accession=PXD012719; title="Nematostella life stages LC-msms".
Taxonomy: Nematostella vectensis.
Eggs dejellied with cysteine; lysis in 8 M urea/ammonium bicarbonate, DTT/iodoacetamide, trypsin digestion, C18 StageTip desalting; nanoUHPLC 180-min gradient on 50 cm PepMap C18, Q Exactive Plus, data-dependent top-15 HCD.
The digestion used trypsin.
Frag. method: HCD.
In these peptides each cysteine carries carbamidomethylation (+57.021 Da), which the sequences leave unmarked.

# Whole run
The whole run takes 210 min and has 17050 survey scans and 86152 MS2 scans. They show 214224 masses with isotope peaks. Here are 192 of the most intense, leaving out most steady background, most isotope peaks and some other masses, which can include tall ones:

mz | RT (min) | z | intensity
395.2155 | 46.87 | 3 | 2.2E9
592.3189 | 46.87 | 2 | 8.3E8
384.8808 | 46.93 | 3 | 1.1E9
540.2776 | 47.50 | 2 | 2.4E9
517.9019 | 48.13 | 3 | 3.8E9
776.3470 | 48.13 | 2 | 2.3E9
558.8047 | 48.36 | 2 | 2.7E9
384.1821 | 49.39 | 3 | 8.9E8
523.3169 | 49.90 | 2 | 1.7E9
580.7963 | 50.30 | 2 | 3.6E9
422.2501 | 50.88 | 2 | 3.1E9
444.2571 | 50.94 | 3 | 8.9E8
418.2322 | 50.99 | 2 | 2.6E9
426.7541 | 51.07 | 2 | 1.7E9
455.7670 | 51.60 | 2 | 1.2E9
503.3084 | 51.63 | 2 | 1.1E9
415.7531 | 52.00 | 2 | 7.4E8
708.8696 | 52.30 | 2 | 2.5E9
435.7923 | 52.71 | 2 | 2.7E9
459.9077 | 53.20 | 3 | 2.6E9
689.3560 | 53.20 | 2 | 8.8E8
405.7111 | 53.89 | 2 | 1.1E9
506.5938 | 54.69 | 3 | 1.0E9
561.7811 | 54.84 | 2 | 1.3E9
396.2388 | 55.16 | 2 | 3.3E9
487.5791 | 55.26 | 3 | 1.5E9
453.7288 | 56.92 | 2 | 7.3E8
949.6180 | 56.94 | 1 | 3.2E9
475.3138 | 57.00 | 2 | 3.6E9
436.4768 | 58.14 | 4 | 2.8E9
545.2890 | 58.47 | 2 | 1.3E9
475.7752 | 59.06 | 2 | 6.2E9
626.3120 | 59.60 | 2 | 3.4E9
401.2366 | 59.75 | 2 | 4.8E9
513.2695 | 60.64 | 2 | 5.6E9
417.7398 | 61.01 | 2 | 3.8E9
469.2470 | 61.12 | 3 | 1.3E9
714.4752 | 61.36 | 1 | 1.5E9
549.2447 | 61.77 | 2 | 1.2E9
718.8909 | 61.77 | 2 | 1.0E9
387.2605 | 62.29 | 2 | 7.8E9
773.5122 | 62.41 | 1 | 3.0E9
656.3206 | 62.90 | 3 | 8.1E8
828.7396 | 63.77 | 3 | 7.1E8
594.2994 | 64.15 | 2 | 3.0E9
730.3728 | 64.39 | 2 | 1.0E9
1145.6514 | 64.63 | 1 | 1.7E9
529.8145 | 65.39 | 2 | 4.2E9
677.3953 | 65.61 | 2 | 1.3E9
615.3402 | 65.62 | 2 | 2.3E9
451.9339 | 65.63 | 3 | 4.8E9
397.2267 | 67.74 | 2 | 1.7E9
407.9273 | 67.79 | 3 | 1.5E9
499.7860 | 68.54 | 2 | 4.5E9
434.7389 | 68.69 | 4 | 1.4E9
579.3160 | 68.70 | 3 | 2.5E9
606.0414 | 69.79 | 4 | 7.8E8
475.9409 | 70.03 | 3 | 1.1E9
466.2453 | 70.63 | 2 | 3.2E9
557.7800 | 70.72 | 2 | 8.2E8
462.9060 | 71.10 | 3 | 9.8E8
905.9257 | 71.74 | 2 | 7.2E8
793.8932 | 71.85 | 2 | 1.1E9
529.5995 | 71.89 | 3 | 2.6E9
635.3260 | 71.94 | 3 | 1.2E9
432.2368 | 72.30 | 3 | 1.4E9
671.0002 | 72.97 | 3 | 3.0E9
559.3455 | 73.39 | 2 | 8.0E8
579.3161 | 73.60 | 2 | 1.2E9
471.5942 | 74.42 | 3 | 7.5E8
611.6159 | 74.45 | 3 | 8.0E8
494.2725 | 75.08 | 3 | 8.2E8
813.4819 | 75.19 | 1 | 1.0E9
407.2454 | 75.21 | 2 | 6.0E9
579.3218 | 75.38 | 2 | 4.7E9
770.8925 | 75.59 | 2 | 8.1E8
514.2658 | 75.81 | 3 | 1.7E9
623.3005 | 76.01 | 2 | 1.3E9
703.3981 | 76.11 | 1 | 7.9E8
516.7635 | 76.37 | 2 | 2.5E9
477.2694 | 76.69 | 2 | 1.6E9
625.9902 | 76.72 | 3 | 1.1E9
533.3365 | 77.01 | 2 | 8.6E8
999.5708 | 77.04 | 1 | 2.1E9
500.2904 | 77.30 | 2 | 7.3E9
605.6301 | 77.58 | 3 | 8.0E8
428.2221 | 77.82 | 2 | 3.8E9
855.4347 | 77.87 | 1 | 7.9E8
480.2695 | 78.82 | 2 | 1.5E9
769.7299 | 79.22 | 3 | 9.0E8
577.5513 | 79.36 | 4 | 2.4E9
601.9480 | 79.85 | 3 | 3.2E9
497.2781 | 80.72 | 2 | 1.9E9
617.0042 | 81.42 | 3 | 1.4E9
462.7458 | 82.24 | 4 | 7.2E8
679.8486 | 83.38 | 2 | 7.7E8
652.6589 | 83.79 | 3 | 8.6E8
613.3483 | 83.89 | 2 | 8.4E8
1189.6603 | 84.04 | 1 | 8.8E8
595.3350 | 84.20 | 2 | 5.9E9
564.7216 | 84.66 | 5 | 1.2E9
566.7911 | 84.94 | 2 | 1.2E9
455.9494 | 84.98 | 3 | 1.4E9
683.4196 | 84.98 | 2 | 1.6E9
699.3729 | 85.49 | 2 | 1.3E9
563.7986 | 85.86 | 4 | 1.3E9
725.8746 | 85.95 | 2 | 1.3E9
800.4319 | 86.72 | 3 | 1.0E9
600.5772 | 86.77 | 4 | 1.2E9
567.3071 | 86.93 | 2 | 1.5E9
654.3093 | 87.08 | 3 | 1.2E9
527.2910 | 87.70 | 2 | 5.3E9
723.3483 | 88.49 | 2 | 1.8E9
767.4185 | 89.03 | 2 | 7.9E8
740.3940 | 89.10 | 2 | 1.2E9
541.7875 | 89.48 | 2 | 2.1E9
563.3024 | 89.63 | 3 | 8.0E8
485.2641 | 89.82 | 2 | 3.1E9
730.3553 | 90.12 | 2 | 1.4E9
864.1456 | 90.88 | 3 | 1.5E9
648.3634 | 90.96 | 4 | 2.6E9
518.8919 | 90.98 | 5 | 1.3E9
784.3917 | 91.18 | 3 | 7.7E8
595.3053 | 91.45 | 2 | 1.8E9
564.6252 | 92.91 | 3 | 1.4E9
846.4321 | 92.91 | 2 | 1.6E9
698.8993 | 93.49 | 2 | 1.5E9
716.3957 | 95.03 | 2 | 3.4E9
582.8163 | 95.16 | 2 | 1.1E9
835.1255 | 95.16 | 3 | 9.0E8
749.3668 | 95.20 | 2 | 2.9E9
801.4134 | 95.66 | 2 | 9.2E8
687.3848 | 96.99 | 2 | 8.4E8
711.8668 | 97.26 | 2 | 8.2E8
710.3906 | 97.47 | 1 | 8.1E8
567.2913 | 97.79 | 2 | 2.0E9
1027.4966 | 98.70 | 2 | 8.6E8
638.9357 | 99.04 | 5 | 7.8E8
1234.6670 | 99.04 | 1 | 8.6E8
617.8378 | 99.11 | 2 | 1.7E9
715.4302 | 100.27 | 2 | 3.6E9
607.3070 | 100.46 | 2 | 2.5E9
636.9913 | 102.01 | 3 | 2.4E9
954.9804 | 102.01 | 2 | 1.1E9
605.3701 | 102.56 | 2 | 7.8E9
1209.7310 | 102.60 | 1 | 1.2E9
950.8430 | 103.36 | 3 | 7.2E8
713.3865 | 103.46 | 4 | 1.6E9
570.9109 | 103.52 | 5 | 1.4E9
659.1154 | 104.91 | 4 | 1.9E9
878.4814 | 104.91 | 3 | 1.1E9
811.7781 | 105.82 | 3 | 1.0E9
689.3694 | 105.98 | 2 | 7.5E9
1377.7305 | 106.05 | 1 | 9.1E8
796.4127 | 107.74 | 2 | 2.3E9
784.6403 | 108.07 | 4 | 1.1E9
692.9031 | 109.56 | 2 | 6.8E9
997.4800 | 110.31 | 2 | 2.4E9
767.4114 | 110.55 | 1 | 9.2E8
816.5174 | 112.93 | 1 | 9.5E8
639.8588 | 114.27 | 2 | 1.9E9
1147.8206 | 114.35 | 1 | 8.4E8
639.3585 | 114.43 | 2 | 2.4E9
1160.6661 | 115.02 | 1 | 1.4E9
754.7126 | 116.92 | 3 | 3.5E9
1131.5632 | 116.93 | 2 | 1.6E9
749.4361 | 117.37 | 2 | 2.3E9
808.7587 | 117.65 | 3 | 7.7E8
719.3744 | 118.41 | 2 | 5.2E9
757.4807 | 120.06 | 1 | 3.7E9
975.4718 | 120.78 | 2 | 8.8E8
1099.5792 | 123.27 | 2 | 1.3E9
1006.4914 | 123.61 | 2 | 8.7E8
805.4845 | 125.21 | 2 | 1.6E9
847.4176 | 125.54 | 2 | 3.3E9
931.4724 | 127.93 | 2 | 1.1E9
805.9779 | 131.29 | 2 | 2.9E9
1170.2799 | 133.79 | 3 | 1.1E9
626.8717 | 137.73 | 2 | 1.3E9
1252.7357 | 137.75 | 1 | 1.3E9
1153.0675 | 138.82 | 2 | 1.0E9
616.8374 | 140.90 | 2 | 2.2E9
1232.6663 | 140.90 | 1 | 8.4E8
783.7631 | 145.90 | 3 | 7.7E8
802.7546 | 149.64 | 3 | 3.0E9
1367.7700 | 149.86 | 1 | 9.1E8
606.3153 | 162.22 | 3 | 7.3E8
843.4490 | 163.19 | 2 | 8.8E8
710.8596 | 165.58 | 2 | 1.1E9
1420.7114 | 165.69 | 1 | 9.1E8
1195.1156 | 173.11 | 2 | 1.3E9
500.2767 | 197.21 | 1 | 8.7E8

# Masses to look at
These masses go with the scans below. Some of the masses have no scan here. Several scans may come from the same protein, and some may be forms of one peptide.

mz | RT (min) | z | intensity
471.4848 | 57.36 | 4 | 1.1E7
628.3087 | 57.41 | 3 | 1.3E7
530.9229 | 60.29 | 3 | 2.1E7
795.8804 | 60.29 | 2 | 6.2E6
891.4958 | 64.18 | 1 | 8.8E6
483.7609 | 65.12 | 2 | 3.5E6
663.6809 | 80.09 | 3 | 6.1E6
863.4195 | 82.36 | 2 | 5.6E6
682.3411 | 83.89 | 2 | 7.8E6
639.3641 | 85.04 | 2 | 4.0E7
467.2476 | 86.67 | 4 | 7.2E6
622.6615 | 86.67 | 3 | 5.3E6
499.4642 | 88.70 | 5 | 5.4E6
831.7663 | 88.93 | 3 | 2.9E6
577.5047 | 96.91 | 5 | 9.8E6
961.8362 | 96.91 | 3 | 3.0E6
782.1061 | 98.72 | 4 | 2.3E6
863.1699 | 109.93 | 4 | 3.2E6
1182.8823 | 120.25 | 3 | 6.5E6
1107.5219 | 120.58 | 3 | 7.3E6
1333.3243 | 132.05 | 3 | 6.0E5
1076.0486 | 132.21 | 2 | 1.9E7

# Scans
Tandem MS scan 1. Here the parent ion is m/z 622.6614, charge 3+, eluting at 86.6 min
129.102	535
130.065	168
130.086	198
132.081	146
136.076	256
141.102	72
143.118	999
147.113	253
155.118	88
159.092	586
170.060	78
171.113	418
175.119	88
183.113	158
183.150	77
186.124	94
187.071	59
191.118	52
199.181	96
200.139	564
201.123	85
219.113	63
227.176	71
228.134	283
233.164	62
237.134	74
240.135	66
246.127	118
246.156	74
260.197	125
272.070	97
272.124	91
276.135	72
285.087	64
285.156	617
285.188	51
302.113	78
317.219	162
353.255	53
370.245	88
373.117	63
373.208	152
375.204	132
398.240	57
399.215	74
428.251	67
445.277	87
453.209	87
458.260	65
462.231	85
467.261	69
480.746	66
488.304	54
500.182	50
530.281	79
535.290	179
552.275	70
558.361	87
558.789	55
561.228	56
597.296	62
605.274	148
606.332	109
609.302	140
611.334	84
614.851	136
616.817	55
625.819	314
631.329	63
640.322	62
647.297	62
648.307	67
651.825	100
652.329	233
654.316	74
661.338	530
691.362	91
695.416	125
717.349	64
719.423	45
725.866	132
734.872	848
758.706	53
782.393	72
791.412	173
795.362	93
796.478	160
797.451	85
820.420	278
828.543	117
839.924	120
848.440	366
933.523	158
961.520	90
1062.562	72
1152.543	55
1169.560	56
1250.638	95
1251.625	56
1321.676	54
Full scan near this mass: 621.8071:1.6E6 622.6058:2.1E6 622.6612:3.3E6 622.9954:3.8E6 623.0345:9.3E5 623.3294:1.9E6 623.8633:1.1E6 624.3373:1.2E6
Peak labels:
m/z 147.113: y1 +K
m/z 260.197: y2 +I
m/z 317.219: y3 +G
m/z 445.277: y4 +Q
m/z 558.361: y5 +L
m/z 695.416: y6 +H
m/z 933.523: y8 +HT
m/z 467.261: y8^2
m/z 1062.562: y9 +E
m/z 1250.638: y11 +GM
m/z 625.819: y11^2
m/z 1321.676: y12 +A
m/z 661.338: y12^2
m/z 734.872: y13^2 +F
m/z 791.412: y14^2 +I
m/z 848.440: y15^2 +N
m/z 171.113: b2 +GI
m/z 285.156: b3 +N
m/z 398.240: b4 +I
m/z 129.102: y1-H2O
m/z 130.086: y1-NH3
m/z 428.251: y4-NH3
m/z 458.260: y8-H2O^2
m/z 616.817: y11-H2O^2
m/z 652.329: y12-H2O^2
m/z 725.866: y13-H2O^2
m/z 839.924: y15-NH3^2
m/z 143.118: a2
m/z 370.245: a4
m/z 191.118: FA-CO internal
m/z 200.139: IN-CO internal
m/z 219.113: FA internal
m/z 228.134: IN internal
m/z 276.135: FAG internal
m/z 375.204: NIF internal
Hits: {"GINIFAGMEHTHLQGIK": "99%"}
Protein: DOMON domain-containing protein (NEMVEDRAFT_v1g93717, A7RU62)

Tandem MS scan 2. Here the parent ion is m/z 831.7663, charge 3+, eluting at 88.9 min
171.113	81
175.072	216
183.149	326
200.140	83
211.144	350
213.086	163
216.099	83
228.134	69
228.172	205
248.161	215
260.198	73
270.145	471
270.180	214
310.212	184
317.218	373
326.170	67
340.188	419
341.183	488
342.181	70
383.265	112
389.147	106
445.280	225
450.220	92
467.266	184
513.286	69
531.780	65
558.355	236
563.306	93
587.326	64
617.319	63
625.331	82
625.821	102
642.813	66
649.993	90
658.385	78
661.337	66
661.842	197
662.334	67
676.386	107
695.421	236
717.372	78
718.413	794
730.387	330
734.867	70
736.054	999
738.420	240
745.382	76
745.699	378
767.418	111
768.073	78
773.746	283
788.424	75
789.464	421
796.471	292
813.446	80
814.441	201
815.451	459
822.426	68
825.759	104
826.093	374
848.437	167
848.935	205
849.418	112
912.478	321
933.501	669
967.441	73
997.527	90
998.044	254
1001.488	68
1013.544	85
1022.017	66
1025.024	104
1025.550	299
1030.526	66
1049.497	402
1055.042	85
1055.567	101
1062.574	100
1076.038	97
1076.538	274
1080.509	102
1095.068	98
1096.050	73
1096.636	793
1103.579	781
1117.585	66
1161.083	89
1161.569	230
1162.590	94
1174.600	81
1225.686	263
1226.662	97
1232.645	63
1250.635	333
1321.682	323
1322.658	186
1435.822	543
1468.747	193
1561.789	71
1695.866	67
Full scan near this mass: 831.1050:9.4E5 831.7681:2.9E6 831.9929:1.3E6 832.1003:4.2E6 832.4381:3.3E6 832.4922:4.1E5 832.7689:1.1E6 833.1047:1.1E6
Compared with scan 1, the neutral mass is about 627.31 Da heavier. Recurring here: scan 1's y8^2, y9, y11, y11^2, y12, y12^2, y13^2 and y15^2. Moved by the same mass: that scan's b3 to 912.478 (b9 here), b4 to 1025.550 (b10 here).
Peak labels:
m/z 260.198: y2 +IK
m/z 317.218: y3 +G
m/z 445.280: y4 +Q
m/z 558.355: y5 +L
m/z 695.421: y6 +H
m/z 796.471: y7 +T
m/z 467.266: y8^2 +H
m/z 1062.574: y9 +E
m/z 531.780: y9^2
m/z 1250.635: y11 +GM
m/z 625.821: y11^2
m/z 1321.682: y12 +A
m/z 661.337: y12^2
m/z 1468.747: y13 +F
m/z 734.867: y13^2
m/z 1695.866: y15 +NI
m/z 848.437: y15^2
m/z 933.501: y17^2 +GI
m/z 997.527: y18^2 +K
m/z 1055.042: y19^2 +D
m/z 1103.579: y20^2 +P
m/z 736.054: y20^3
m/z 773.746: y21^3 +L
m/z 175.072: b2 +SS
m/z 912.478: b9
m/z 1025.550: b10 +I
m/z 513.286: b10^2
m/z 849.418: b16^2
m/z 1025.024: b19^2 +THL
m/z 1232.645: y11-H2O
m/z 1095.068: y20-NH3^2
m/z 270.145: b3-H2O
m/z 1226.662: b12-NH3
m/z 825.759: precursor-H2O^3
m/z 826.093: precursor-NH3^3
m/z 326.170: LPD internal
m/z 341.183: PDK internal
m/z 389.147: AGME internal
m/z 625.331: PDKGIN internal
m/z 848.935: y15^2 M+1
Hits: {"SSLPDKGINIFAGMEHTHLQGIK": "99%"}
Protein: DOMON domain-containing protein (NEMVEDRAFT_v1g93717, A7RU62)

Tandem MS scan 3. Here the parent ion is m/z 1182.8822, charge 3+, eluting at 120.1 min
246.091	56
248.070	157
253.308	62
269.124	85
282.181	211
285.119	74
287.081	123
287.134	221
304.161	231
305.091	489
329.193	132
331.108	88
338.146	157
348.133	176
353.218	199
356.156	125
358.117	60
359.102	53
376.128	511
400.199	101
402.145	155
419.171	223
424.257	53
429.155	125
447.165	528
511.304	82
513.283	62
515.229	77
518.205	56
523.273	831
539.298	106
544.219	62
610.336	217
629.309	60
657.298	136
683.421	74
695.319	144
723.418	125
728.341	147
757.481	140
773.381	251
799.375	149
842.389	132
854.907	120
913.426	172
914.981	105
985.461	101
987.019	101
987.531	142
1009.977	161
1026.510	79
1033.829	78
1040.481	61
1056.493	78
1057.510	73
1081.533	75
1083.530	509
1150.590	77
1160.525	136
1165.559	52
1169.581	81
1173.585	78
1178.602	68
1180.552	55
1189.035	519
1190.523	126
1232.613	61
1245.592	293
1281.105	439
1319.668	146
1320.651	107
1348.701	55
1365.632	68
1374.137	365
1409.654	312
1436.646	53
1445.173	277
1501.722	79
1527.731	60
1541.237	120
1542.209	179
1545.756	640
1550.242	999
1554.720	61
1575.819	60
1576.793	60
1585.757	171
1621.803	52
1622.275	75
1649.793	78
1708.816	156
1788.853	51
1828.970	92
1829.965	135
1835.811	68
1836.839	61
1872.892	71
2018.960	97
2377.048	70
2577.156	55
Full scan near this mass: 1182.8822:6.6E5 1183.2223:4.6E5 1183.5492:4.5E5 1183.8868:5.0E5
Peak labels:
m/z 329.193: y3 +GPR
m/z 523.273: y5 +GH
m/z 695.319: y7 +GD
m/z 842.389: y8 +F
m/z 913.426: y9 +A
m/z 1026.510: y10 +L
m/z 1083.530: y11 +G
m/z 1319.668: y13 +HV
m/z 1545.756: y15 +PE
m/z 773.381: y15^2
m/z 1708.816: y16 +Y
m/z 854.907: y16^2
m/z 2018.960: y18 +FY
m/z 1009.977: y18^2
m/z 1160.525: y21^2 +GED
m/z 2377.048: y22 +G
m/z 1189.035: y22^2
m/z 1281.105: y24^2 +AI
m/z 1374.137: y25^2 +W
m/z 1409.654: y26^2 +A
m/z 1445.173: y27^2 +A
m/z 1501.722: y28^2 +I
m/z 1550.242: y29^2 +P
m/z 1585.757: y30^2 +A
m/z 1649.793: y32^2 +GA
m/z 248.070: b2 +CS
m/z 305.091: b3 +G
m/z 376.128: b4 +A
m/z 447.165: b5 +A
m/z 544.219: b6 +P
m/z 657.298: b7 +I
m/z 728.341: b8 +A
m/z 799.375: b9 +A
m/z 985.461: b10 +W
m/z 1056.493: b11 +A
m/z 1169.581: b12 +I
m/z 1365.632: y25-NH3^2
m/z 1541.237: y29-H2O^2
m/z 287.081: b3-H2O
m/z 358.117: b4-H2O
m/z 429.155: b5-H2O
m/z 348.133: a4
m/z 419.171: a5
m/z 629.309: a7
m/z 282.181: API internal
m/z 287.134: SGAA internal
m/z 353.218: AAPI internal
m/z 400.199: AAWA internal
m/z 539.298: PIAAW internal
m/z 610.336: PIAAWA internal
Hits: {"CSGAAPIAAWAIGGEDFYYPEHVGLAFGDGHGPR selected as M+1": "99%"}
Protein: DOMON domain-containing protein (NEMVEDRAFT_v1g93717, A7RU62)

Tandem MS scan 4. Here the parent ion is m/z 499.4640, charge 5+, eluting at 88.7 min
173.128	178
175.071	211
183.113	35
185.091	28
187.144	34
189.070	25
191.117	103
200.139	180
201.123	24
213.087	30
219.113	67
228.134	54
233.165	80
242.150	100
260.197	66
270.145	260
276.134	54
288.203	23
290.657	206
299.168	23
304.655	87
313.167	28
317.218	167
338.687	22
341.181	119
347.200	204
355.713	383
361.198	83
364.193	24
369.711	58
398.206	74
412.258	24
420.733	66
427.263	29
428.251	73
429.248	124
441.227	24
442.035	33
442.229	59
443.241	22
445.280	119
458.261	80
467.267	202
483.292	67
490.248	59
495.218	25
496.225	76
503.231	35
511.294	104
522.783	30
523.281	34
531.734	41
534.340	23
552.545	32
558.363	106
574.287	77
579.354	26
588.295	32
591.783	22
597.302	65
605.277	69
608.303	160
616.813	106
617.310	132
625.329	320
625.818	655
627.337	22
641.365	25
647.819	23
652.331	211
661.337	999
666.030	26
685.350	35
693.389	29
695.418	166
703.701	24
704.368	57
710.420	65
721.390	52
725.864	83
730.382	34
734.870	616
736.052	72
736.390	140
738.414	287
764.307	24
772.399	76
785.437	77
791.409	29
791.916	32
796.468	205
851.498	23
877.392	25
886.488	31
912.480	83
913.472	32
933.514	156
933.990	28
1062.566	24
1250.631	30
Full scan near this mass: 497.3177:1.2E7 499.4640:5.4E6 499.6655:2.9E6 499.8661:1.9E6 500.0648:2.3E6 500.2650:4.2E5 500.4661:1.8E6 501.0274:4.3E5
Same neutral mass as scan 2, at another charge and at about the same time. Shared peaks include scan 2's y7, y8^2, y9, y11, y11^2, y12^2, y13^2 and y20^3.
Peak labels:
m/z 260.197: y2 +IK
m/z 317.218: y3 +G
m/z 445.280: y4 +Q
m/z 558.363: y5 +L
m/z 695.418: y6 +H
m/z 796.468: y7 +T
m/z 467.267: y8^2 +H
m/z 1062.566: y9 +E
m/z 597.302: y10^2 +M
m/z 1250.631: y11 +G
m/z 625.818: y11^2
m/z 661.337: y12^2 +A
m/z 441.227: y12^3
m/z 734.870: y13^2 +F
m/z 490.248: y13^3
m/z 791.409: y14^2 +I
m/z 703.701: y19^3
m/z 736.052: y20^3 +P
m/z 442.035: y20^5
m/z 175.071: b2 +SS
m/z 685.350: b7
m/z 912.480: b9 +IN
m/z 427.263: y4-H2O
m/z 428.251: y4-NH3
m/z 458.261: y8-H2O^2
m/z 522.783: y9-H2O^2
m/z 616.813: y11-H2O^2
m/z 617.310: y11-NH3^2
m/z 652.331: y12-H2O^2
m/z 725.864: y13-H2O^2
m/z 270.145: b3-H2O
m/z 173.128: SL-CO internal
m/z 183.113: SL-H2O internal
m/z 185.091: PD-CO internal
m/z 189.070: GM internal
m/z 191.117: FA-CO internal
m/z 200.139: IN-CO internal
m/z 201.123: SL internal
m/z 213.087: PD internal
m/z 219.113: FA internal
m/z 228.134: IN internal
m/z 242.150: LQ internal
m/z 276.134: FAG internal
m/z 299.168: LQG internal
m/z 341.181: PDK internal
m/z 398.206: PDKG internal
m/z 412.258: LQGI internal
m/z 625.329: PDKGIN internal
m/z 523.281: y9-H2O^2 M+1
m/z 736.390: y20^3 M+1
m/z 791.916: y14^2 M+1
Hits: {"SSLPDKGINIFAGMEHTHLQGIK": "99%"}
Protein: DOMON domain-containing protein (NEMVEDRAFT_v1g93717, A7RU62)

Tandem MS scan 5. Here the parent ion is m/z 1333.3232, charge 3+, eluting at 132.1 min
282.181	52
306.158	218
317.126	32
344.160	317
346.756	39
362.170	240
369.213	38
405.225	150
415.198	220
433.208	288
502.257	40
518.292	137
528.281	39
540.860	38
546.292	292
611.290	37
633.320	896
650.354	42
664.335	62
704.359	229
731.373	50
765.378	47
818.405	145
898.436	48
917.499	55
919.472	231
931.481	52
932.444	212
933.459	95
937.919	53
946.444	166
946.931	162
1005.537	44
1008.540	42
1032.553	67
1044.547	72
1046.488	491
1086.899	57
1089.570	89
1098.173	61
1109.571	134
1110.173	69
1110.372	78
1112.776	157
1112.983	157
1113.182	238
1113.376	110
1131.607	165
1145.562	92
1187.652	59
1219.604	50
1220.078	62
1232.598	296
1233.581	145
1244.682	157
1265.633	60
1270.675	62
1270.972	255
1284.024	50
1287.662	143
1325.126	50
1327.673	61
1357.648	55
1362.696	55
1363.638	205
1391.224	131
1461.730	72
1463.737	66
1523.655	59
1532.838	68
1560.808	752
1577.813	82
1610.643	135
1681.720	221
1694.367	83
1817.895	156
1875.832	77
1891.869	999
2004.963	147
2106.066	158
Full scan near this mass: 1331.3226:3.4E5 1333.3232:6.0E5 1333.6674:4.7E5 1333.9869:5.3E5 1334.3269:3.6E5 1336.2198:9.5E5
Peak labels:
m/z 306.158: y2 +MR
m/z 405.225: y3 +V
m/z 633.320: y5 +PM
m/z 704.359: y6 +A
m/z 818.405: y7 +N
m/z 932.444: y8 +N
m/z 1046.488: y9 +N
m/z 1145.562: y10 +V
m/z 1232.598: y11 +S
m/z 1363.638: y12 +M
m/z 1523.655: y13 +C
m/z 1681.720: y15 +AS
m/z 1891.869: y17 +PI
m/z 946.444: y17^2
m/z 2004.963: y18 +L
m/z 917.499: b9
m/z 1032.553: b10 +D
m/z 1131.607: b11 +V
m/z 1244.682: b12 +I
m/z 1461.730: b14 +CG
m/z 731.373: b14^2
m/z 1560.808: b15 +V
m/z 2106.066: b20
m/z 937.919: y17-NH3^2
m/z 1044.547: b20-H2O^2
m/z 282.181: ALP internal
m/z 317.126: CGV internal
m/z 362.170: FDV internal
m/z 369.213: PIAS internal
m/z 433.208: PYTA internal
m/z 546.292: PYTAL internal
Hits: {"VVSDAGLKFDVICGVPYTALPIASCMSVNNNAPMVMR selected as M+1": "99%"}
Protein: Uridine 5'-monophosphate synthase (NEMVEDRAFT_v1g81583, A7RH78)

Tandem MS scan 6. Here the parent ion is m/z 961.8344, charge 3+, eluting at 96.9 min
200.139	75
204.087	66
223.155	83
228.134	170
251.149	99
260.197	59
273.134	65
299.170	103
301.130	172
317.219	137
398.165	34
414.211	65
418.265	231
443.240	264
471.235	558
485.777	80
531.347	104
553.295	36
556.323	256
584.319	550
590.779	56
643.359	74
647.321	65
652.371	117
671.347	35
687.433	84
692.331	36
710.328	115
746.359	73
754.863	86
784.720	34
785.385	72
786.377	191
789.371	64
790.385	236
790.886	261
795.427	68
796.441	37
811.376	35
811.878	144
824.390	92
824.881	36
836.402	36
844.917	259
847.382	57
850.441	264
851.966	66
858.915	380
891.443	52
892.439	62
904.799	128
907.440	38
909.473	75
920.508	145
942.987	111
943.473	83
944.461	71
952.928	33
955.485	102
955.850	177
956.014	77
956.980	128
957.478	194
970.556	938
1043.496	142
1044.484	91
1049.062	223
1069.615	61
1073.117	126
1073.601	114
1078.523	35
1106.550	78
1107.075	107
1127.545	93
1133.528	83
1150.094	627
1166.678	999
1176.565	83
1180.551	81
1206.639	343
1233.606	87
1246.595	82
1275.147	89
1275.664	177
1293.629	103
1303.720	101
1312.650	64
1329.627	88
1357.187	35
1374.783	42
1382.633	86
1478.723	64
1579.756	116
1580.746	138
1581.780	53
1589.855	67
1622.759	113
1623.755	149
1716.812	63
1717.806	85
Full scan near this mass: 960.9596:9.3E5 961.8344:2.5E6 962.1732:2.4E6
Peak labels:
m/z 260.197: y2 +LK
m/z 317.219: y3 +G
m/z 418.265: y4 +T
m/z 531.347: y5 +I
m/z 687.433: y7 +GV
m/z 970.556: y10 +PGE
m/z 485.777: y10^2
m/z 1069.615: y11 +V
m/z 1166.678: y12 +P
m/z 1303.720: y13 +H
m/z 652.371: y13^2
m/z 1374.783: y14 +A
m/z 1589.855: y16 +TN
m/z 795.427: y16^2
m/z 851.966: y17^2 +I
m/z 920.508: y18^2 +H
m/z 956.014: y19^2 +A
m/z 1049.062: y20^2 +W
m/z 1150.094: y22^2 +SD
m/z 1206.639: y23^2 +I
m/z 1275.147: y24^2 +H
m/z 850.441: y24^3
m/z 904.799: y25^3 +Y
m/z 471.235: b4
m/z 584.319: b5 +I
m/z 671.347: b6 +S
m/z 786.377: b7 +D
m/z 1043.496: b9 +WA
m/z 1180.551: b10 +H
m/z 590.779: b10^2
m/z 1293.629: b11 +I
m/z 647.321: b11^2
m/z 754.863: b13^2 +TN
m/z 1579.756: b14 +A
m/z 790.385: b14^2
m/z 1716.812: b15 +H
m/z 858.915: b15^2
m/z 907.440: b16^2 +P
m/z 956.980: b17^2 +V
m/z 1176.565: b22^2
m/z 643.359: y13-H2O^2
m/z 746.359: b13-NH3^2
m/z 443.240: a4
m/z 556.323: a5
m/z 955.485: precursor-H2O^3
m/z 223.155: HI-CO internal
m/z 251.149: HI internal
m/z 273.134: YH-CO internal
m/z 301.130: YH internal
m/z 414.211: IYH internal
m/z 553.295: PGEGVI internal
m/z 790.886: b14^2 M+1
m/z 957.478: b17^2 M+1
m/z 1717.806: b15 M+1
Hits: {"GIYHISDWAHITNAHPVPGEGVITGLK selected as M+1": "99%"}
Protein: Uridine 5'-monophosphate synthase (NEMVEDRAFT_v1g81583, A7RH78)

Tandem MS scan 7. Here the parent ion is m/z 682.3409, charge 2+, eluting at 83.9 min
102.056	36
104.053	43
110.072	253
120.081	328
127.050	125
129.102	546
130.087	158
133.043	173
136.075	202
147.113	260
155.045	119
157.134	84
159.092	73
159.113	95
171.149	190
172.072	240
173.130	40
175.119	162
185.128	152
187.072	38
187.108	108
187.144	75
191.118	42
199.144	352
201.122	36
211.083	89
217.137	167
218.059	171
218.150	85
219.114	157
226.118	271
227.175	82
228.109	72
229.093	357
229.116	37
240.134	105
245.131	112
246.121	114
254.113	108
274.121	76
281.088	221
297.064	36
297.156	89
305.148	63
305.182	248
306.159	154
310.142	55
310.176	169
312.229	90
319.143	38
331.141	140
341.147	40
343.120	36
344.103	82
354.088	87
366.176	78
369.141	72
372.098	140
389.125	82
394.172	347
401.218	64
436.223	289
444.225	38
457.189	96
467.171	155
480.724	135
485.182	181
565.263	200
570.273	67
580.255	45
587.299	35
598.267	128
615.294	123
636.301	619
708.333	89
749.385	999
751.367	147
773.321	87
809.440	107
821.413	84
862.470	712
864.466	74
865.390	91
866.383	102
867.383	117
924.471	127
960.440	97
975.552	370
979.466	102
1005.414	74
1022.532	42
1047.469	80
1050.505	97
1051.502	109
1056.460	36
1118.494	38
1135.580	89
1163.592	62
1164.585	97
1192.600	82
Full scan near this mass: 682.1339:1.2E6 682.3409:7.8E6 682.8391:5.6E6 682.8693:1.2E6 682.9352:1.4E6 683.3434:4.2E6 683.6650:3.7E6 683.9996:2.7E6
Peak labels:
m/z 147.113: y1 +K
m/z 218.150: y2 +A
m/z 305.182: y3 +S
m/z 436.223: y4 +M
m/z 565.263: y5 +E
m/z 636.301: y6 +A
m/z 749.385: y7 +I
m/z 862.470: y8 +I
m/z 975.552: y9 +L
m/z 1135.580: y10 +C
m/z 1192.600: y11 +G
m/z 172.072: b2 +GN
m/z 229.093: b3 +G
m/z 389.125: b4 +C
m/z 615.294: b6 +LI
m/z 129.102: y1-H2O
m/z 130.087: y1-NH3
m/z 201.122: y2-NH3
m/z 310.142: y6-NH3^2
m/z 155.045: b2-NH3
m/z 211.083: b3-H2O
m/z 372.098: b4-NH3
m/z 485.182: b5-NH3
m/z 598.267: b6-NH3
m/z 587.299: a6
m/z 331.141: GCL internal
m/z 444.225: GCLI internal
m/z 102.056: E immonium
m/z 104.053: M immonium
m/z 133.043: C(cam) immonium
Hits: {"GNGCLIIAEMSAK": "99%"}
Protein: Uridine 5'-monophosphate synthase (NEMVEDRAFT_v1g81583, A7RH78)

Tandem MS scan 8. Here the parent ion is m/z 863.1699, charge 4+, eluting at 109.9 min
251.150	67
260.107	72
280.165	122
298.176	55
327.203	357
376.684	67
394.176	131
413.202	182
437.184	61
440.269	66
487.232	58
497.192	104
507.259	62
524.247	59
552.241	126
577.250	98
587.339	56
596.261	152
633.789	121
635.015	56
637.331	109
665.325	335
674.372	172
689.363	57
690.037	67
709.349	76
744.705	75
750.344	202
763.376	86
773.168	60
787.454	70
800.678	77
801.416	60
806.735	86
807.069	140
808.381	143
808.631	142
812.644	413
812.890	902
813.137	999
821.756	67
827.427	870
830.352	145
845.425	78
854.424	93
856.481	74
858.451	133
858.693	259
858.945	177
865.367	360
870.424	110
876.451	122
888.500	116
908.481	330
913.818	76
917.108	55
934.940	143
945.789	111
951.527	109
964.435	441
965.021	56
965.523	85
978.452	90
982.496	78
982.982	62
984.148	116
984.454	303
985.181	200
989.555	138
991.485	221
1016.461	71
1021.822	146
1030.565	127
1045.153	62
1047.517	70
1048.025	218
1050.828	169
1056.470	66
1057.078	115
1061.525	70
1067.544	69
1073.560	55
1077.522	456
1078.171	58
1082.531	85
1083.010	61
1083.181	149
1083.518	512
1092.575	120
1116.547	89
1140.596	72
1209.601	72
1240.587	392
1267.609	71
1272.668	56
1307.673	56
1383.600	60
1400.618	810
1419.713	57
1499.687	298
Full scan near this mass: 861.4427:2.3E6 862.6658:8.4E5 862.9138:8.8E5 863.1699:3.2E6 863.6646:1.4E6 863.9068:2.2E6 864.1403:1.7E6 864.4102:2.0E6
Peak labels:
m/z 440.269: y3 +HRK
m/z 587.339: y4 +F
m/z 674.372: y5 +S
m/z 787.454: y6 +L
m/z 888.500: y7 +T
m/z 989.555: y8 +T
m/z 1307.673: y11 +NGF
m/z 870.424: y15^2
m/z 934.940: y16^2 +E
m/z 991.485: y17^2 +L
m/z 1048.025: y18^2 +L
m/z 1116.547: y19^2 +H
m/z 744.705: y19^3
m/z 1209.601: y20^2 +W
m/z 806.735: y20^3
m/z 945.789: y24^3
m/z 1021.822: y26^3 +LD
m/z 1050.828: y27^3 +S
m/z 1083.181: y28^3 +P
m/z 298.176: b3 +SLP
m/z 1419.713: y12-NH3
m/z 982.496: y17-H2O^2
m/z 982.982: y17-NH3^2
m/z 280.165: b3-H2O
m/z 807.069: y20^3 M+1
m/z 1083.518: y28^3 M+1
Hits: {"SLPSLDSSQDWHLLESSEENGFTTLSFHRK selected as M+2": "98%"}
Protein: DOMON domain-containing protein (NEMVEDRAFT_v1g93717, A7RU62)

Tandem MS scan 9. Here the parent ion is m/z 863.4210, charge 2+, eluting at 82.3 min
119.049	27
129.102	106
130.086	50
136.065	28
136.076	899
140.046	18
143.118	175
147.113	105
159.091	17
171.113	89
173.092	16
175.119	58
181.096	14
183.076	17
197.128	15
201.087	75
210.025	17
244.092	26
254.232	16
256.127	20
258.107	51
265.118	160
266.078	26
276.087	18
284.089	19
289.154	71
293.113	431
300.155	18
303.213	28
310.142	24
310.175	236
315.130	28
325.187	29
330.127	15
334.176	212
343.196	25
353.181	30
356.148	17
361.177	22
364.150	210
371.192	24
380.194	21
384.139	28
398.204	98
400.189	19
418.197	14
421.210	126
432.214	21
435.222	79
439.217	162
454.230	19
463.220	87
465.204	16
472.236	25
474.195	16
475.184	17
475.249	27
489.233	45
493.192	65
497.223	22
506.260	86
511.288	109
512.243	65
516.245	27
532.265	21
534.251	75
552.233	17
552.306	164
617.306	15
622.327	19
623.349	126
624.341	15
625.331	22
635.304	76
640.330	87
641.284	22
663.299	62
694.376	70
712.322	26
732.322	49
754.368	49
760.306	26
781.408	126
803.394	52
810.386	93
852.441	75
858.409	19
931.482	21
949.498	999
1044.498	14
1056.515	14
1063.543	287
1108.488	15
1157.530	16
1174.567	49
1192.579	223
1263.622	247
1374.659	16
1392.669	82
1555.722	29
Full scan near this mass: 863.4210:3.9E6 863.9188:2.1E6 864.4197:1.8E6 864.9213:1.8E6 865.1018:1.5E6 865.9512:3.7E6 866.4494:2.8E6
Peak labels:
m/z 147.113: y1 +K
m/z 310.175: y2 +Y
m/z 439.217: y3 +E
m/z 552.306: y4 +I
m/z 694.376: y6 +AA
m/z 781.408: y7 +S
m/z 852.441: y8 +A
m/z 949.498: y9 +P
m/z 475.249: y9^2
m/z 1063.543: y10 +N
m/z 1192.579: y11 +E
m/z 1263.622: y12 +A
m/z 1392.669: y13 +E
m/z 1555.722: y14 +Y
m/z 171.113: b2 +GI
m/z 334.176: b3 +Y
m/z 463.220: b4 +E
m/z 534.251: b5 +A
m/z 663.299: b6 +E
m/z 129.102: y1-H2O
m/z 130.086: y1-NH3
m/z 421.210: y3-H2O
m/z 931.482: y9-H2O
m/z 1174.567: y11-H2O
m/z 1374.659: y13-H2O
m/z 516.245: b5-H2O
m/z 760.306: b7-NH3
m/z 143.118: a2
m/z 435.222: a4
m/z 506.260: a5
m/z 635.304: a6
m/z 173.092: EA-CO internal
m/z 183.076: EA-H2O internal
m/z 201.087: EA internal
m/z 244.092: EN internal
m/z 256.127: PAS internal
m/z 265.118: YE-CO internal
m/z 293.113: YE internal
m/z 315.130: AEN internal
m/z 330.127: EAE internal
m/z 343.196: SAAI internal
m/z 364.150: YEA internal
m/z 398.204: PASAA internal
m/z 493.192: YEAE internal
m/z 511.288: PASAAI internal
m/z 136.076: Y immonium
Hits: {"GIYEAENPASAAIEYK": "99%"}
Protein: Uridine 5'-monophosphate synthase (NEMVEDRAFT_v1g81583, A7RH78)

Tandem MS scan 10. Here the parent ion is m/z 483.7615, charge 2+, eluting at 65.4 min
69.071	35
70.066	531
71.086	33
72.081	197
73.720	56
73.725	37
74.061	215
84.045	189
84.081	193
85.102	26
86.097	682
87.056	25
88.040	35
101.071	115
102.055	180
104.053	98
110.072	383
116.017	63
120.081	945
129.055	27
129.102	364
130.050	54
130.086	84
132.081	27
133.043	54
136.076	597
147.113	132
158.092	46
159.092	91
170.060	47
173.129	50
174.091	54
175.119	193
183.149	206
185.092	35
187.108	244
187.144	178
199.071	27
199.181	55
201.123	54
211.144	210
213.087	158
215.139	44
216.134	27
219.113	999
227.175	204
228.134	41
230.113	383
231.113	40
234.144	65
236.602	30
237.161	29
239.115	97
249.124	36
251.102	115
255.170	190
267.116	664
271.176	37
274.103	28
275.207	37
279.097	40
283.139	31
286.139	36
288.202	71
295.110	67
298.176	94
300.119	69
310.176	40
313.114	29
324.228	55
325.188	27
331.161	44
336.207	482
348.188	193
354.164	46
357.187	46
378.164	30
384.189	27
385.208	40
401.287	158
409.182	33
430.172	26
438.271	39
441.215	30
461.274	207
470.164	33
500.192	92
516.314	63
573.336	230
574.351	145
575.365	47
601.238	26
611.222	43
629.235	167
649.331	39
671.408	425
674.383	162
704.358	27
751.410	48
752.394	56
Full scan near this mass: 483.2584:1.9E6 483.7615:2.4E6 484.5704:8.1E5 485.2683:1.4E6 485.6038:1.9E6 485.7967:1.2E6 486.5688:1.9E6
Peak labels:
m/z 147.113: y1 +K
m/z 234.144: y2 +S
m/z 348.188: y3 +N
m/z 461.274: y4 +I
m/z 574.351: y5 +L
m/z 671.408: y6 +P
m/z 336.207: y6^2
m/z 295.110: b2 +YM
m/z 129.102: y1-H2O
m/z 130.086: y1-NH3
m/z 216.134: y2-H2O
m/z 331.161: y3-NH3
m/z 267.116: a2
m/z 324.228: PLI internal
m/z 438.271: PLIN internal
m/z 70.066: P immonium
m/z 84.081: K-NH3 immonium
m/z 86.097: L/I immonium
m/z 87.056: N immonium
m/z 104.053: M immonium
m/z 136.076: Y immonium
Hits: {"YMPLINSK selected as M+1": "99%"}
Protein: DOMON domain-containing protein (NEMVEDRAFT_v1g93717, A7RU62)

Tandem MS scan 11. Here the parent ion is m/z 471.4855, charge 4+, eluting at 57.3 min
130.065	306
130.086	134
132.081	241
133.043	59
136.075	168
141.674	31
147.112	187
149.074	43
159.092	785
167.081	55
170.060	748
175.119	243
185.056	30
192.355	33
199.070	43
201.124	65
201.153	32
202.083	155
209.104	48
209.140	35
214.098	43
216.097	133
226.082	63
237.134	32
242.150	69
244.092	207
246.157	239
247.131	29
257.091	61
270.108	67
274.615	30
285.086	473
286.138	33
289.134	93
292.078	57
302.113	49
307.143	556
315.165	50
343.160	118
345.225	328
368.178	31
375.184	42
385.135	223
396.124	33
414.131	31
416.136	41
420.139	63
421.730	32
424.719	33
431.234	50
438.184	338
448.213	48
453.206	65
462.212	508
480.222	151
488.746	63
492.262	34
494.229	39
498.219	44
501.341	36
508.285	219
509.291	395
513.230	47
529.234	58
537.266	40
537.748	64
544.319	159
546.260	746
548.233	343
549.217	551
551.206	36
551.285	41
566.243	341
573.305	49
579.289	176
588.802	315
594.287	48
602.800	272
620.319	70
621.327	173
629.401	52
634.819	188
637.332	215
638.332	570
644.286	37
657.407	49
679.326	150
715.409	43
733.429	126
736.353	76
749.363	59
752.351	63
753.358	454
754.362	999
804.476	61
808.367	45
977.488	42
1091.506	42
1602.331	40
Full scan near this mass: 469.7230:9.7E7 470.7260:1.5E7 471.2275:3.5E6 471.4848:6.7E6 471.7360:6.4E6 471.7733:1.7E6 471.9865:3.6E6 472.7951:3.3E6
Peak labels:
m/z 147.112: y1 +K
m/z 307.143: y2 +C
m/z 438.184: y3 +M
m/z 566.243: y4 +Q
m/z 679.326: y5 +I
m/z 244.092: b2 +NE
m/z 343.160: b3 +V
m/z 480.222: b4 +H
m/z 579.289: b5 +V
m/z 431.234: b8^2 +KPG
m/z 488.746: b9^2 +D
m/z 1091.506: b10 +D
m/z 546.260: b10^2
m/z 602.800: b11^2 +I
m/z 130.086: y1-NH3
m/z 289.134: y2-H2O
m/z 548.233: y4-H2O
m/z 549.217: y4-NH3
m/z 226.082: b2-H2O
m/z 462.212: b4-H2O
m/z 537.748: b10-NH3^2
m/z 594.287: b11-NH3^2
m/z 216.097: a2
m/z 315.165: a3
m/z 270.108: PGD internal
m/z 385.135: PGDD internal
m/z 420.139: QMC internal
m/z 498.219: PGDDI internal
m/z 133.043: C(cam) immonium
Hits: {"NEVHVKPGDDIIQMCK": "99%"}
Protein: DOMON domain-containing protein (NEMVEDRAFT_v1g93717, A7RU62)

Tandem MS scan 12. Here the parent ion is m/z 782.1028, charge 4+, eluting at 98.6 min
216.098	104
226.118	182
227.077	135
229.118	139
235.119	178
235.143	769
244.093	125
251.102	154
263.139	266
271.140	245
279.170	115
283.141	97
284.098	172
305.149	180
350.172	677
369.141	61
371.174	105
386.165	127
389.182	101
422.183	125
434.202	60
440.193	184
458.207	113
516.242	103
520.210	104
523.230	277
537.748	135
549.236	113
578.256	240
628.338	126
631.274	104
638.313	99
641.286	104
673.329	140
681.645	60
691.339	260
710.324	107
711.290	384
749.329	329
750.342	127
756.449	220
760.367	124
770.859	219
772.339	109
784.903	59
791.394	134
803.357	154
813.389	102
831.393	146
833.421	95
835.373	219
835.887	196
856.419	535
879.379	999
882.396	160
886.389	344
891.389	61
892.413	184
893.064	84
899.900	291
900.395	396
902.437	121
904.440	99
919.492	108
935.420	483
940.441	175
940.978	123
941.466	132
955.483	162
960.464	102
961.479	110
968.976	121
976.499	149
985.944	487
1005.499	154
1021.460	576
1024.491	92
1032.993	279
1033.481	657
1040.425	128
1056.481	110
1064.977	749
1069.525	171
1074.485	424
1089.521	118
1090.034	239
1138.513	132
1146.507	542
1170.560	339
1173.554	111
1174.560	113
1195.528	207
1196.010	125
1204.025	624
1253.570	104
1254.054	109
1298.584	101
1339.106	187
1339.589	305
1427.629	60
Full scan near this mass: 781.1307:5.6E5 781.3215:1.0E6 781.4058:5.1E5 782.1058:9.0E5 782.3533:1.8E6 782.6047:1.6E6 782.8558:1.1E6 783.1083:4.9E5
Peak labels:
m/z 749.329: y7
m/z 886.389: y8 +H
m/z 1298.584: y11 +QHF
m/z 1427.629: y12 +E
m/z 770.859: y13^2 +L
m/z 835.373: y14^2 +E
m/z 899.900: y15^2 +E
m/z 935.420: y16^2 +A
m/z 985.944: y17^2 +T
m/z 1021.460: y18^2 +A
m/z 1064.977: y19^2 +S
m/z 710.324: y19^3
m/z 1146.507: y20^2 +Y
m/z 1204.025: y21^2 +D
m/z 1253.570: y22^2 +V
m/z 1339.106: y24^2 +GN
m/z 893.064: y24^3
m/z 350.172: b3 +SVY
m/z 641.286: y11-NH3^2
m/z 891.389: y15-NH3^2
m/z 1138.513: b11-NH3
m/z 271.140: VGN internal
m/z 386.165: GNVD internal
m/z 434.202: YVGN internal
m/z 900.395: y15^2 M+1
Hits: {"SVYVGNVDYSATAEELEQHFHGCGSVNR": "99%"}
Protein: RRM domain-containing protein (NEMVEDRAFT_v1g89518, A7RPZ7)

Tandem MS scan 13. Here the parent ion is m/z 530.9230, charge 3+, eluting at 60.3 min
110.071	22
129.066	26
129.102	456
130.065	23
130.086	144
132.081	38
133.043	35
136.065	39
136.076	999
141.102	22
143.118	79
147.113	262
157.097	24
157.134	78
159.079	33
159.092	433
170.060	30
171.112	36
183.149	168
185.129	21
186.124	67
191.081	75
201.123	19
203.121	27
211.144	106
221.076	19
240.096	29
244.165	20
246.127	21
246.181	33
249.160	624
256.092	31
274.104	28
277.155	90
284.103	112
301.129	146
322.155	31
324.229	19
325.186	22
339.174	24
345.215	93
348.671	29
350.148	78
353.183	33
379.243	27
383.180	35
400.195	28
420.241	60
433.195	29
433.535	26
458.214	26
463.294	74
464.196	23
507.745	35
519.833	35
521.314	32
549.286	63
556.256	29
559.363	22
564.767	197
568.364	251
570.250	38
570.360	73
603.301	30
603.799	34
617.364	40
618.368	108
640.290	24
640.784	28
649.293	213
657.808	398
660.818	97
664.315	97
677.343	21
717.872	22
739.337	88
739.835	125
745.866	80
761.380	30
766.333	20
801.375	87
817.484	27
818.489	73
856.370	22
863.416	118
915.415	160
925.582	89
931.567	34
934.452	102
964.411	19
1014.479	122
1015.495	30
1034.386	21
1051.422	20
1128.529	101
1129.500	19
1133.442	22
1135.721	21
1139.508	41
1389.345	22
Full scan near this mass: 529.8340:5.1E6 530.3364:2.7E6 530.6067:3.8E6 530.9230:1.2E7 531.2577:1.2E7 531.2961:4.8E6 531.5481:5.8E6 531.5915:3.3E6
Peak labels:
m/z 147.113: y1 +K
m/z 246.181: y2 +V
m/z 420.241: y4 +SS
m/z 549.286: y5 +E
m/z 664.315: y6 +D
m/z 801.375: y7 +H
m/z 915.415: y8 +N
m/z 458.214: y8^2
m/z 1014.479: y9 +V
m/z 507.745: y9^2
m/z 1128.529: y10 +N
m/z 564.767: y10^2
m/z 657.808: y11^2 +W
m/z 739.337: y12^2 +Y
m/z 277.155: b2 +LY
m/z 129.102: y1-H2O
m/z 130.086: y1-NH3
m/z 556.256: y10-NH3^2
m/z 649.293: y11-NH3^2
m/z 249.160: a2
m/z 301.129: WN internal
m/z 322.155: YW-CO internal
m/z 350.148: YW internal
m/z 400.195: WNV internal
m/z 464.196: YWN internal
m/z 110.071: H immonium
m/z 136.076: Y immonium
m/z 159.092: W immonium
m/z 739.835: y12^2 M+1
Hits: {"LYWNVNHDESSVK": "99%"}
Protein: DOMON domain-containing protein (NEMVEDRAFT_v1g93717, A7RU62)
Looks chimeric with: QQLENTCLPILNKPKPTK, 4+, precursor 531.30. Ions: y3 345.215, y5 570.360, y8 925.582, y10 1135.721

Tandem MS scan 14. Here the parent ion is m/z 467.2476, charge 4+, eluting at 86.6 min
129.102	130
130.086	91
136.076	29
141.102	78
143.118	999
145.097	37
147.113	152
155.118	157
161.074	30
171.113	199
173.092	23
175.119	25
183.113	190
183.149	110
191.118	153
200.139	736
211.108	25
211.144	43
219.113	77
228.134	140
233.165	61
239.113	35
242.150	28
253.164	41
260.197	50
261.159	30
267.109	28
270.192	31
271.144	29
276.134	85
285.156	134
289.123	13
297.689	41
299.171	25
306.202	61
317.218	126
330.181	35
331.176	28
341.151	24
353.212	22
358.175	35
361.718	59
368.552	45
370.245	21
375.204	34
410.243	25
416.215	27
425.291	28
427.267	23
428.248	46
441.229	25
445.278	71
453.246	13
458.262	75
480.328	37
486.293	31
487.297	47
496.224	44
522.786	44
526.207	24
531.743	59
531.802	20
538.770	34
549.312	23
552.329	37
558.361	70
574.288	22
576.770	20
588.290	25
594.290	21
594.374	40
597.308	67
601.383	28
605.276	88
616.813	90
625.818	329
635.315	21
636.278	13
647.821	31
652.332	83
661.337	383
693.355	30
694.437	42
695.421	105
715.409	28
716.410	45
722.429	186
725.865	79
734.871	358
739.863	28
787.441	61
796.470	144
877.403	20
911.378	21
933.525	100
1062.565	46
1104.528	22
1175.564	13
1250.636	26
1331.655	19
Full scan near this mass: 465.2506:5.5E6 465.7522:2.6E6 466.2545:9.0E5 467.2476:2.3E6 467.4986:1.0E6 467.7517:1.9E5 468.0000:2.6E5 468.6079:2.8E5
The same neutral mass as scan 1, in a different charge state and at about the same time. Recurring here: that scan's y5, y6, y8, y9, y11, y11^2, y12^2 and y13^2.
Peak labels:
m/z 147.113: y1 +K
m/z 260.197: y2 +I
m/z 317.218: y3 +G
m/z 445.278: y4 +Q
m/z 558.361: y5 +L
m/z 695.421: y6 +H
m/z 796.470: y7 +T
m/z 933.525: y8 +H
m/z 1062.565: y9 +E
m/z 597.308: y10^2 +M
m/z 1250.636: y11 +G
m/z 625.818: y11^2
m/z 661.337: y12^2 +A
m/z 441.229: y12^3
m/z 734.871: y13^2 +F
m/z 171.113: b2 +GI
m/z 285.156: b3 +N
m/z 129.102: y1-H2O
m/z 130.086: y1-NH3
m/z 427.267: y4-H2O
m/z 428.248: y4-NH3
m/z 458.262: y8-H2O^2
m/z 522.786: y9-H2O^2
m/z 616.813: y11-H2O^2
m/z 652.332: y12-H2O^2
m/z 725.865: y13-H2O^2
m/z 143.118: a2
m/z 191.118: FA-CO internal
m/z 200.139: IN-CO internal
m/z 219.113: FA internal
m/z 228.134: IN internal
m/z 233.165: IF-CO internal
m/z 239.113: HT internal
m/z 242.150: LQ internal
m/z 261.159: IF internal
m/z 267.109: EH internal
m/z 276.134: FAG internal
m/z 299.171: LQG internal
m/z 375.204: NIF internal
Hits: {"GINIFAGMEHTHLQGIK": "99%"}
Protein: DOMON domain-containing protein (NEMVEDRAFT_v1g93717, A7RU62)

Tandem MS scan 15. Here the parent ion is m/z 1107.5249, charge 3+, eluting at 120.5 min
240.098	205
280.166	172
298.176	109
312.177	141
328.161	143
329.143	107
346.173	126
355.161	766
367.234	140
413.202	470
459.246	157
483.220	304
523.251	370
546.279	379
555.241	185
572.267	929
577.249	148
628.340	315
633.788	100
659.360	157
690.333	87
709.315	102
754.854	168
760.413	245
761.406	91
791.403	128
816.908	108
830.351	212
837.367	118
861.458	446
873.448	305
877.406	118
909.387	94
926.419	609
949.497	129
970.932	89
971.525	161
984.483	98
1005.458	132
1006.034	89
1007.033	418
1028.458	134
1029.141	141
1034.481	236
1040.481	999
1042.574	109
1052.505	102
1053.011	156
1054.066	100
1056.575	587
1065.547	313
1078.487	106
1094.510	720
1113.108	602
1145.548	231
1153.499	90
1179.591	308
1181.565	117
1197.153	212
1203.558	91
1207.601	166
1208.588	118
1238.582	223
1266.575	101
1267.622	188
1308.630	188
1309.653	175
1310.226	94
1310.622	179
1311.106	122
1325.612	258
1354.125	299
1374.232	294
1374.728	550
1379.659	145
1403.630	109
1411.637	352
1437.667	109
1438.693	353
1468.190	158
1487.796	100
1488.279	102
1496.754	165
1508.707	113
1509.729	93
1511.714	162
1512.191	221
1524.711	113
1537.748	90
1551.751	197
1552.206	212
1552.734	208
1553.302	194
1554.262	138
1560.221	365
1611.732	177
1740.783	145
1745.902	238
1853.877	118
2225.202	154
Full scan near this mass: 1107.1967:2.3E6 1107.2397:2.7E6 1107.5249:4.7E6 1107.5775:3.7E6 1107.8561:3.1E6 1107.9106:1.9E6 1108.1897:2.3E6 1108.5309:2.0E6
Peak labels:
m/z 312.177: y2 +HR
m/z 459.246: y3 +F
m/z 546.279: y4 +S
m/z 659.360: y5 +L
m/z 760.413: y6 +T
m/z 861.458: y7 +T
m/z 1065.547: y9 +GF
m/z 1179.591: y10 +N
m/z 1308.630: y11 +E
m/z 1437.667: y12 +E
m/z 1524.711: y13 +S
m/z 1611.732: y14 +S
m/z 1740.783: y15 +E
m/z 1853.877: y16 +L
m/z 1052.505: y18^2 +HL
m/z 1145.548: y19^2 +W
m/z 1354.125: y23^2
m/z 1411.637: y24^2 +D
m/z 1468.190: y25^2 +L
m/z 1560.221: y27^2 +PS
m/z 1040.481: y27^3
m/z 298.176: b3 +SLP
m/z 280.166: b3-H2O
m/z 413.202: PSLD internal
m/z 1053.011: y18^2 M+1
Hits: {"SLPSLDSSQDWHLLESSEENGFTTLSFHR selected as M+1": "99%"}
Protein: DOMON domain-containing protein (NEMVEDRAFT_v1g93717, A7RU62)

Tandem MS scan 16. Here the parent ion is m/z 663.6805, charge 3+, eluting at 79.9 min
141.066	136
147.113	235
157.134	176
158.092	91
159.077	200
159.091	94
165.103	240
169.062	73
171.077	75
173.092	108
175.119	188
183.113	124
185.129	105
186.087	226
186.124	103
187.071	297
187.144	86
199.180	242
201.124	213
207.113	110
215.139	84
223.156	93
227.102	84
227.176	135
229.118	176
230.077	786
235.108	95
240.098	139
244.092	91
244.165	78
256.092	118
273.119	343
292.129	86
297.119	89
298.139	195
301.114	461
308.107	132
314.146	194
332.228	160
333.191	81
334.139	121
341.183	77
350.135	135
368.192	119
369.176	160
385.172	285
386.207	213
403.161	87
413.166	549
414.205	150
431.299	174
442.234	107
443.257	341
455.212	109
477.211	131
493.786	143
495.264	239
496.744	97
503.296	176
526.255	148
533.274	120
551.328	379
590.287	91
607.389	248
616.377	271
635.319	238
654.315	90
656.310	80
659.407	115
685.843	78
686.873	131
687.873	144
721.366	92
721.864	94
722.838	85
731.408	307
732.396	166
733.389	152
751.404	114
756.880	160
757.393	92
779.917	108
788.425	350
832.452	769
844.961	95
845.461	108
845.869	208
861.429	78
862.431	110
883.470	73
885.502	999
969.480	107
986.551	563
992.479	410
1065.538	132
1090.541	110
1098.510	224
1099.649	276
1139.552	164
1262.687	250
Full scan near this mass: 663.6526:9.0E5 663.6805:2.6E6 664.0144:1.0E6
Peak labels:
m/z 147.113: y1 +K
m/z 332.228: y3 +GK
m/z 431.299: y4 +V
m/z 659.407: y6 +EV
m/z 885.502: y8 +PE
m/z 443.257: y8^2
m/z 986.551: y9 +T
m/z 493.786: y9^2
m/z 1099.649: y10 +L
m/z 1262.687: y11 +Y
m/z 788.425: y14^2 +GQQ
m/z 844.961: y15^2 +L
m/z 230.077: b3 +GGD
m/z 301.114: b4 +A
m/z 414.205: b5 +L
m/z 686.873: y12-H2O^2
m/z 751.404: y13-NH3^2
m/z 779.917: y14-NH3^2
m/z 273.119: a4
m/z 244.092: GDA internal
m/z 314.146: GQQ internal
m/z 455.212: PEEV internal
m/z 477.211: GQQY internal
m/z 533.274: QQYL internal
m/z 845.461: y15^2 M+1
Hits: {"GGDALGQQYLTPEEVVGKK": "99%"}
Protein: Uridine 5'-monophosphate synthase (NEMVEDRAFT_v1g81583, A7RH78)

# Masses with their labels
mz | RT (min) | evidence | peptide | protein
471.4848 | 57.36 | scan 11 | NEVHVKPGDDIIQMCK | DOMON domain-containing protein (A7RU62)
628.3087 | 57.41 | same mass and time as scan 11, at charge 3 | NEVHVKPGDDIIQMCK | DOMON domain-containing protein (A7RU62)
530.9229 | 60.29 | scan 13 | LYWNVNHDESSVK | DOMON domain-containing protein (A7RU62)
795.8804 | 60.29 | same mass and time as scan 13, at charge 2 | LYWNVNHDESSVK | DOMON domain-containing protein (A7RU62)
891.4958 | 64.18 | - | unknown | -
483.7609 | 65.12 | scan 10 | YMPLINSK selected as M+1 | DOMON domain-containing protein (A7RU62)
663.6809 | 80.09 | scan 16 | GGDALGQQYLTPEEVVGKK | Uridine 5'-monophosphate synthase (A7RH78)
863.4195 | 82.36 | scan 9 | GIYEAENPASAAIEYK | Uridine 5'-monophosphate synthase (A7RH78)
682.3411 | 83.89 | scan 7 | GNGCLIIAEMSAK | Uridine 5'-monophosphate synthase (A7RH78)
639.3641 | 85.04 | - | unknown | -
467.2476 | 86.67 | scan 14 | GINIFAGMEHTHLQGIK | DOMON domain-containing protein (A7RU62)
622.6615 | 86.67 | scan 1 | GINIFAGMEHTHLQGIK | DOMON domain-containing protein (A7RU62)
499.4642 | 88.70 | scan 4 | SSLPDKGINIFAGMEHTHLQGIK | DOMON domain-containing protein (A7RU62)
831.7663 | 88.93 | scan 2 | SSLPDKGINIFAGMEHTHLQGIK | DOMON domain-containing protein (A7RU62)
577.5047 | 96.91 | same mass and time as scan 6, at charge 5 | GIYHISDWAHITNAHPVPGEGVITGLK selected as M+1 | Uridine 5'-monophosphate synthase (A7RH78)
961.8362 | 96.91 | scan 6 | GIYHISDWAHITNAHPVPGEGVITGLK selected as M+1 | Uridine 5'-monophosphate synthase (A7RH78)
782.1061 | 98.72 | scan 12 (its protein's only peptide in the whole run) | SVYVGNVDYSATAEELEQHFHGCGSVNR | RRM domain-containing protein (A7RPZ7) (rests on one peptide)
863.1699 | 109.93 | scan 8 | SLPSLDSSQDWHLLESSEENGFTTLSFHRK selected as M+2 | DOMON domain-containing protein (A7RU62)
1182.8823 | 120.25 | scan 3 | CSGAAPIAAWAIGGEDFYYPEHVGLAFGDGHGPR selected as M+1 | DOMON domain-containing protein (A7RU62)
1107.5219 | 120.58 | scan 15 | SLPSLDSSQDWHLLESSEENGFTTLSFHR selected as M+1 | DOMON domain-containing protein (A7RU62)
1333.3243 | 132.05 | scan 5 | VVSDAGLKFDVICGVPYTALPIASCMSVNNNAPMVMR selected as M+1 | Uridine 5'-monophosphate synthase (A7RH78)
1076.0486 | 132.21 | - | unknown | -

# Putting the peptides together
- Scans 1, 2, 3, 4, 8, 10, 11, 13, 14 and 15: 8 peptides of DOMON domain-containing protein (NEMVEDRAFT_v1g93717, A7RU62). These scans cover residues 9-21, 69-98, 198-205, 245-278, 350-372 and 405-420 of its 456 residues.
- Scans 5, 6, 7, 9 and 16: 5 peptides of Uridine 5'-monophosphate synthase (NEMVEDRAFT_v1g81583, A7RH78). These scans cover residues 58-94, 323-349, 356-368, 418-436 and 446-461 of its 474 residues.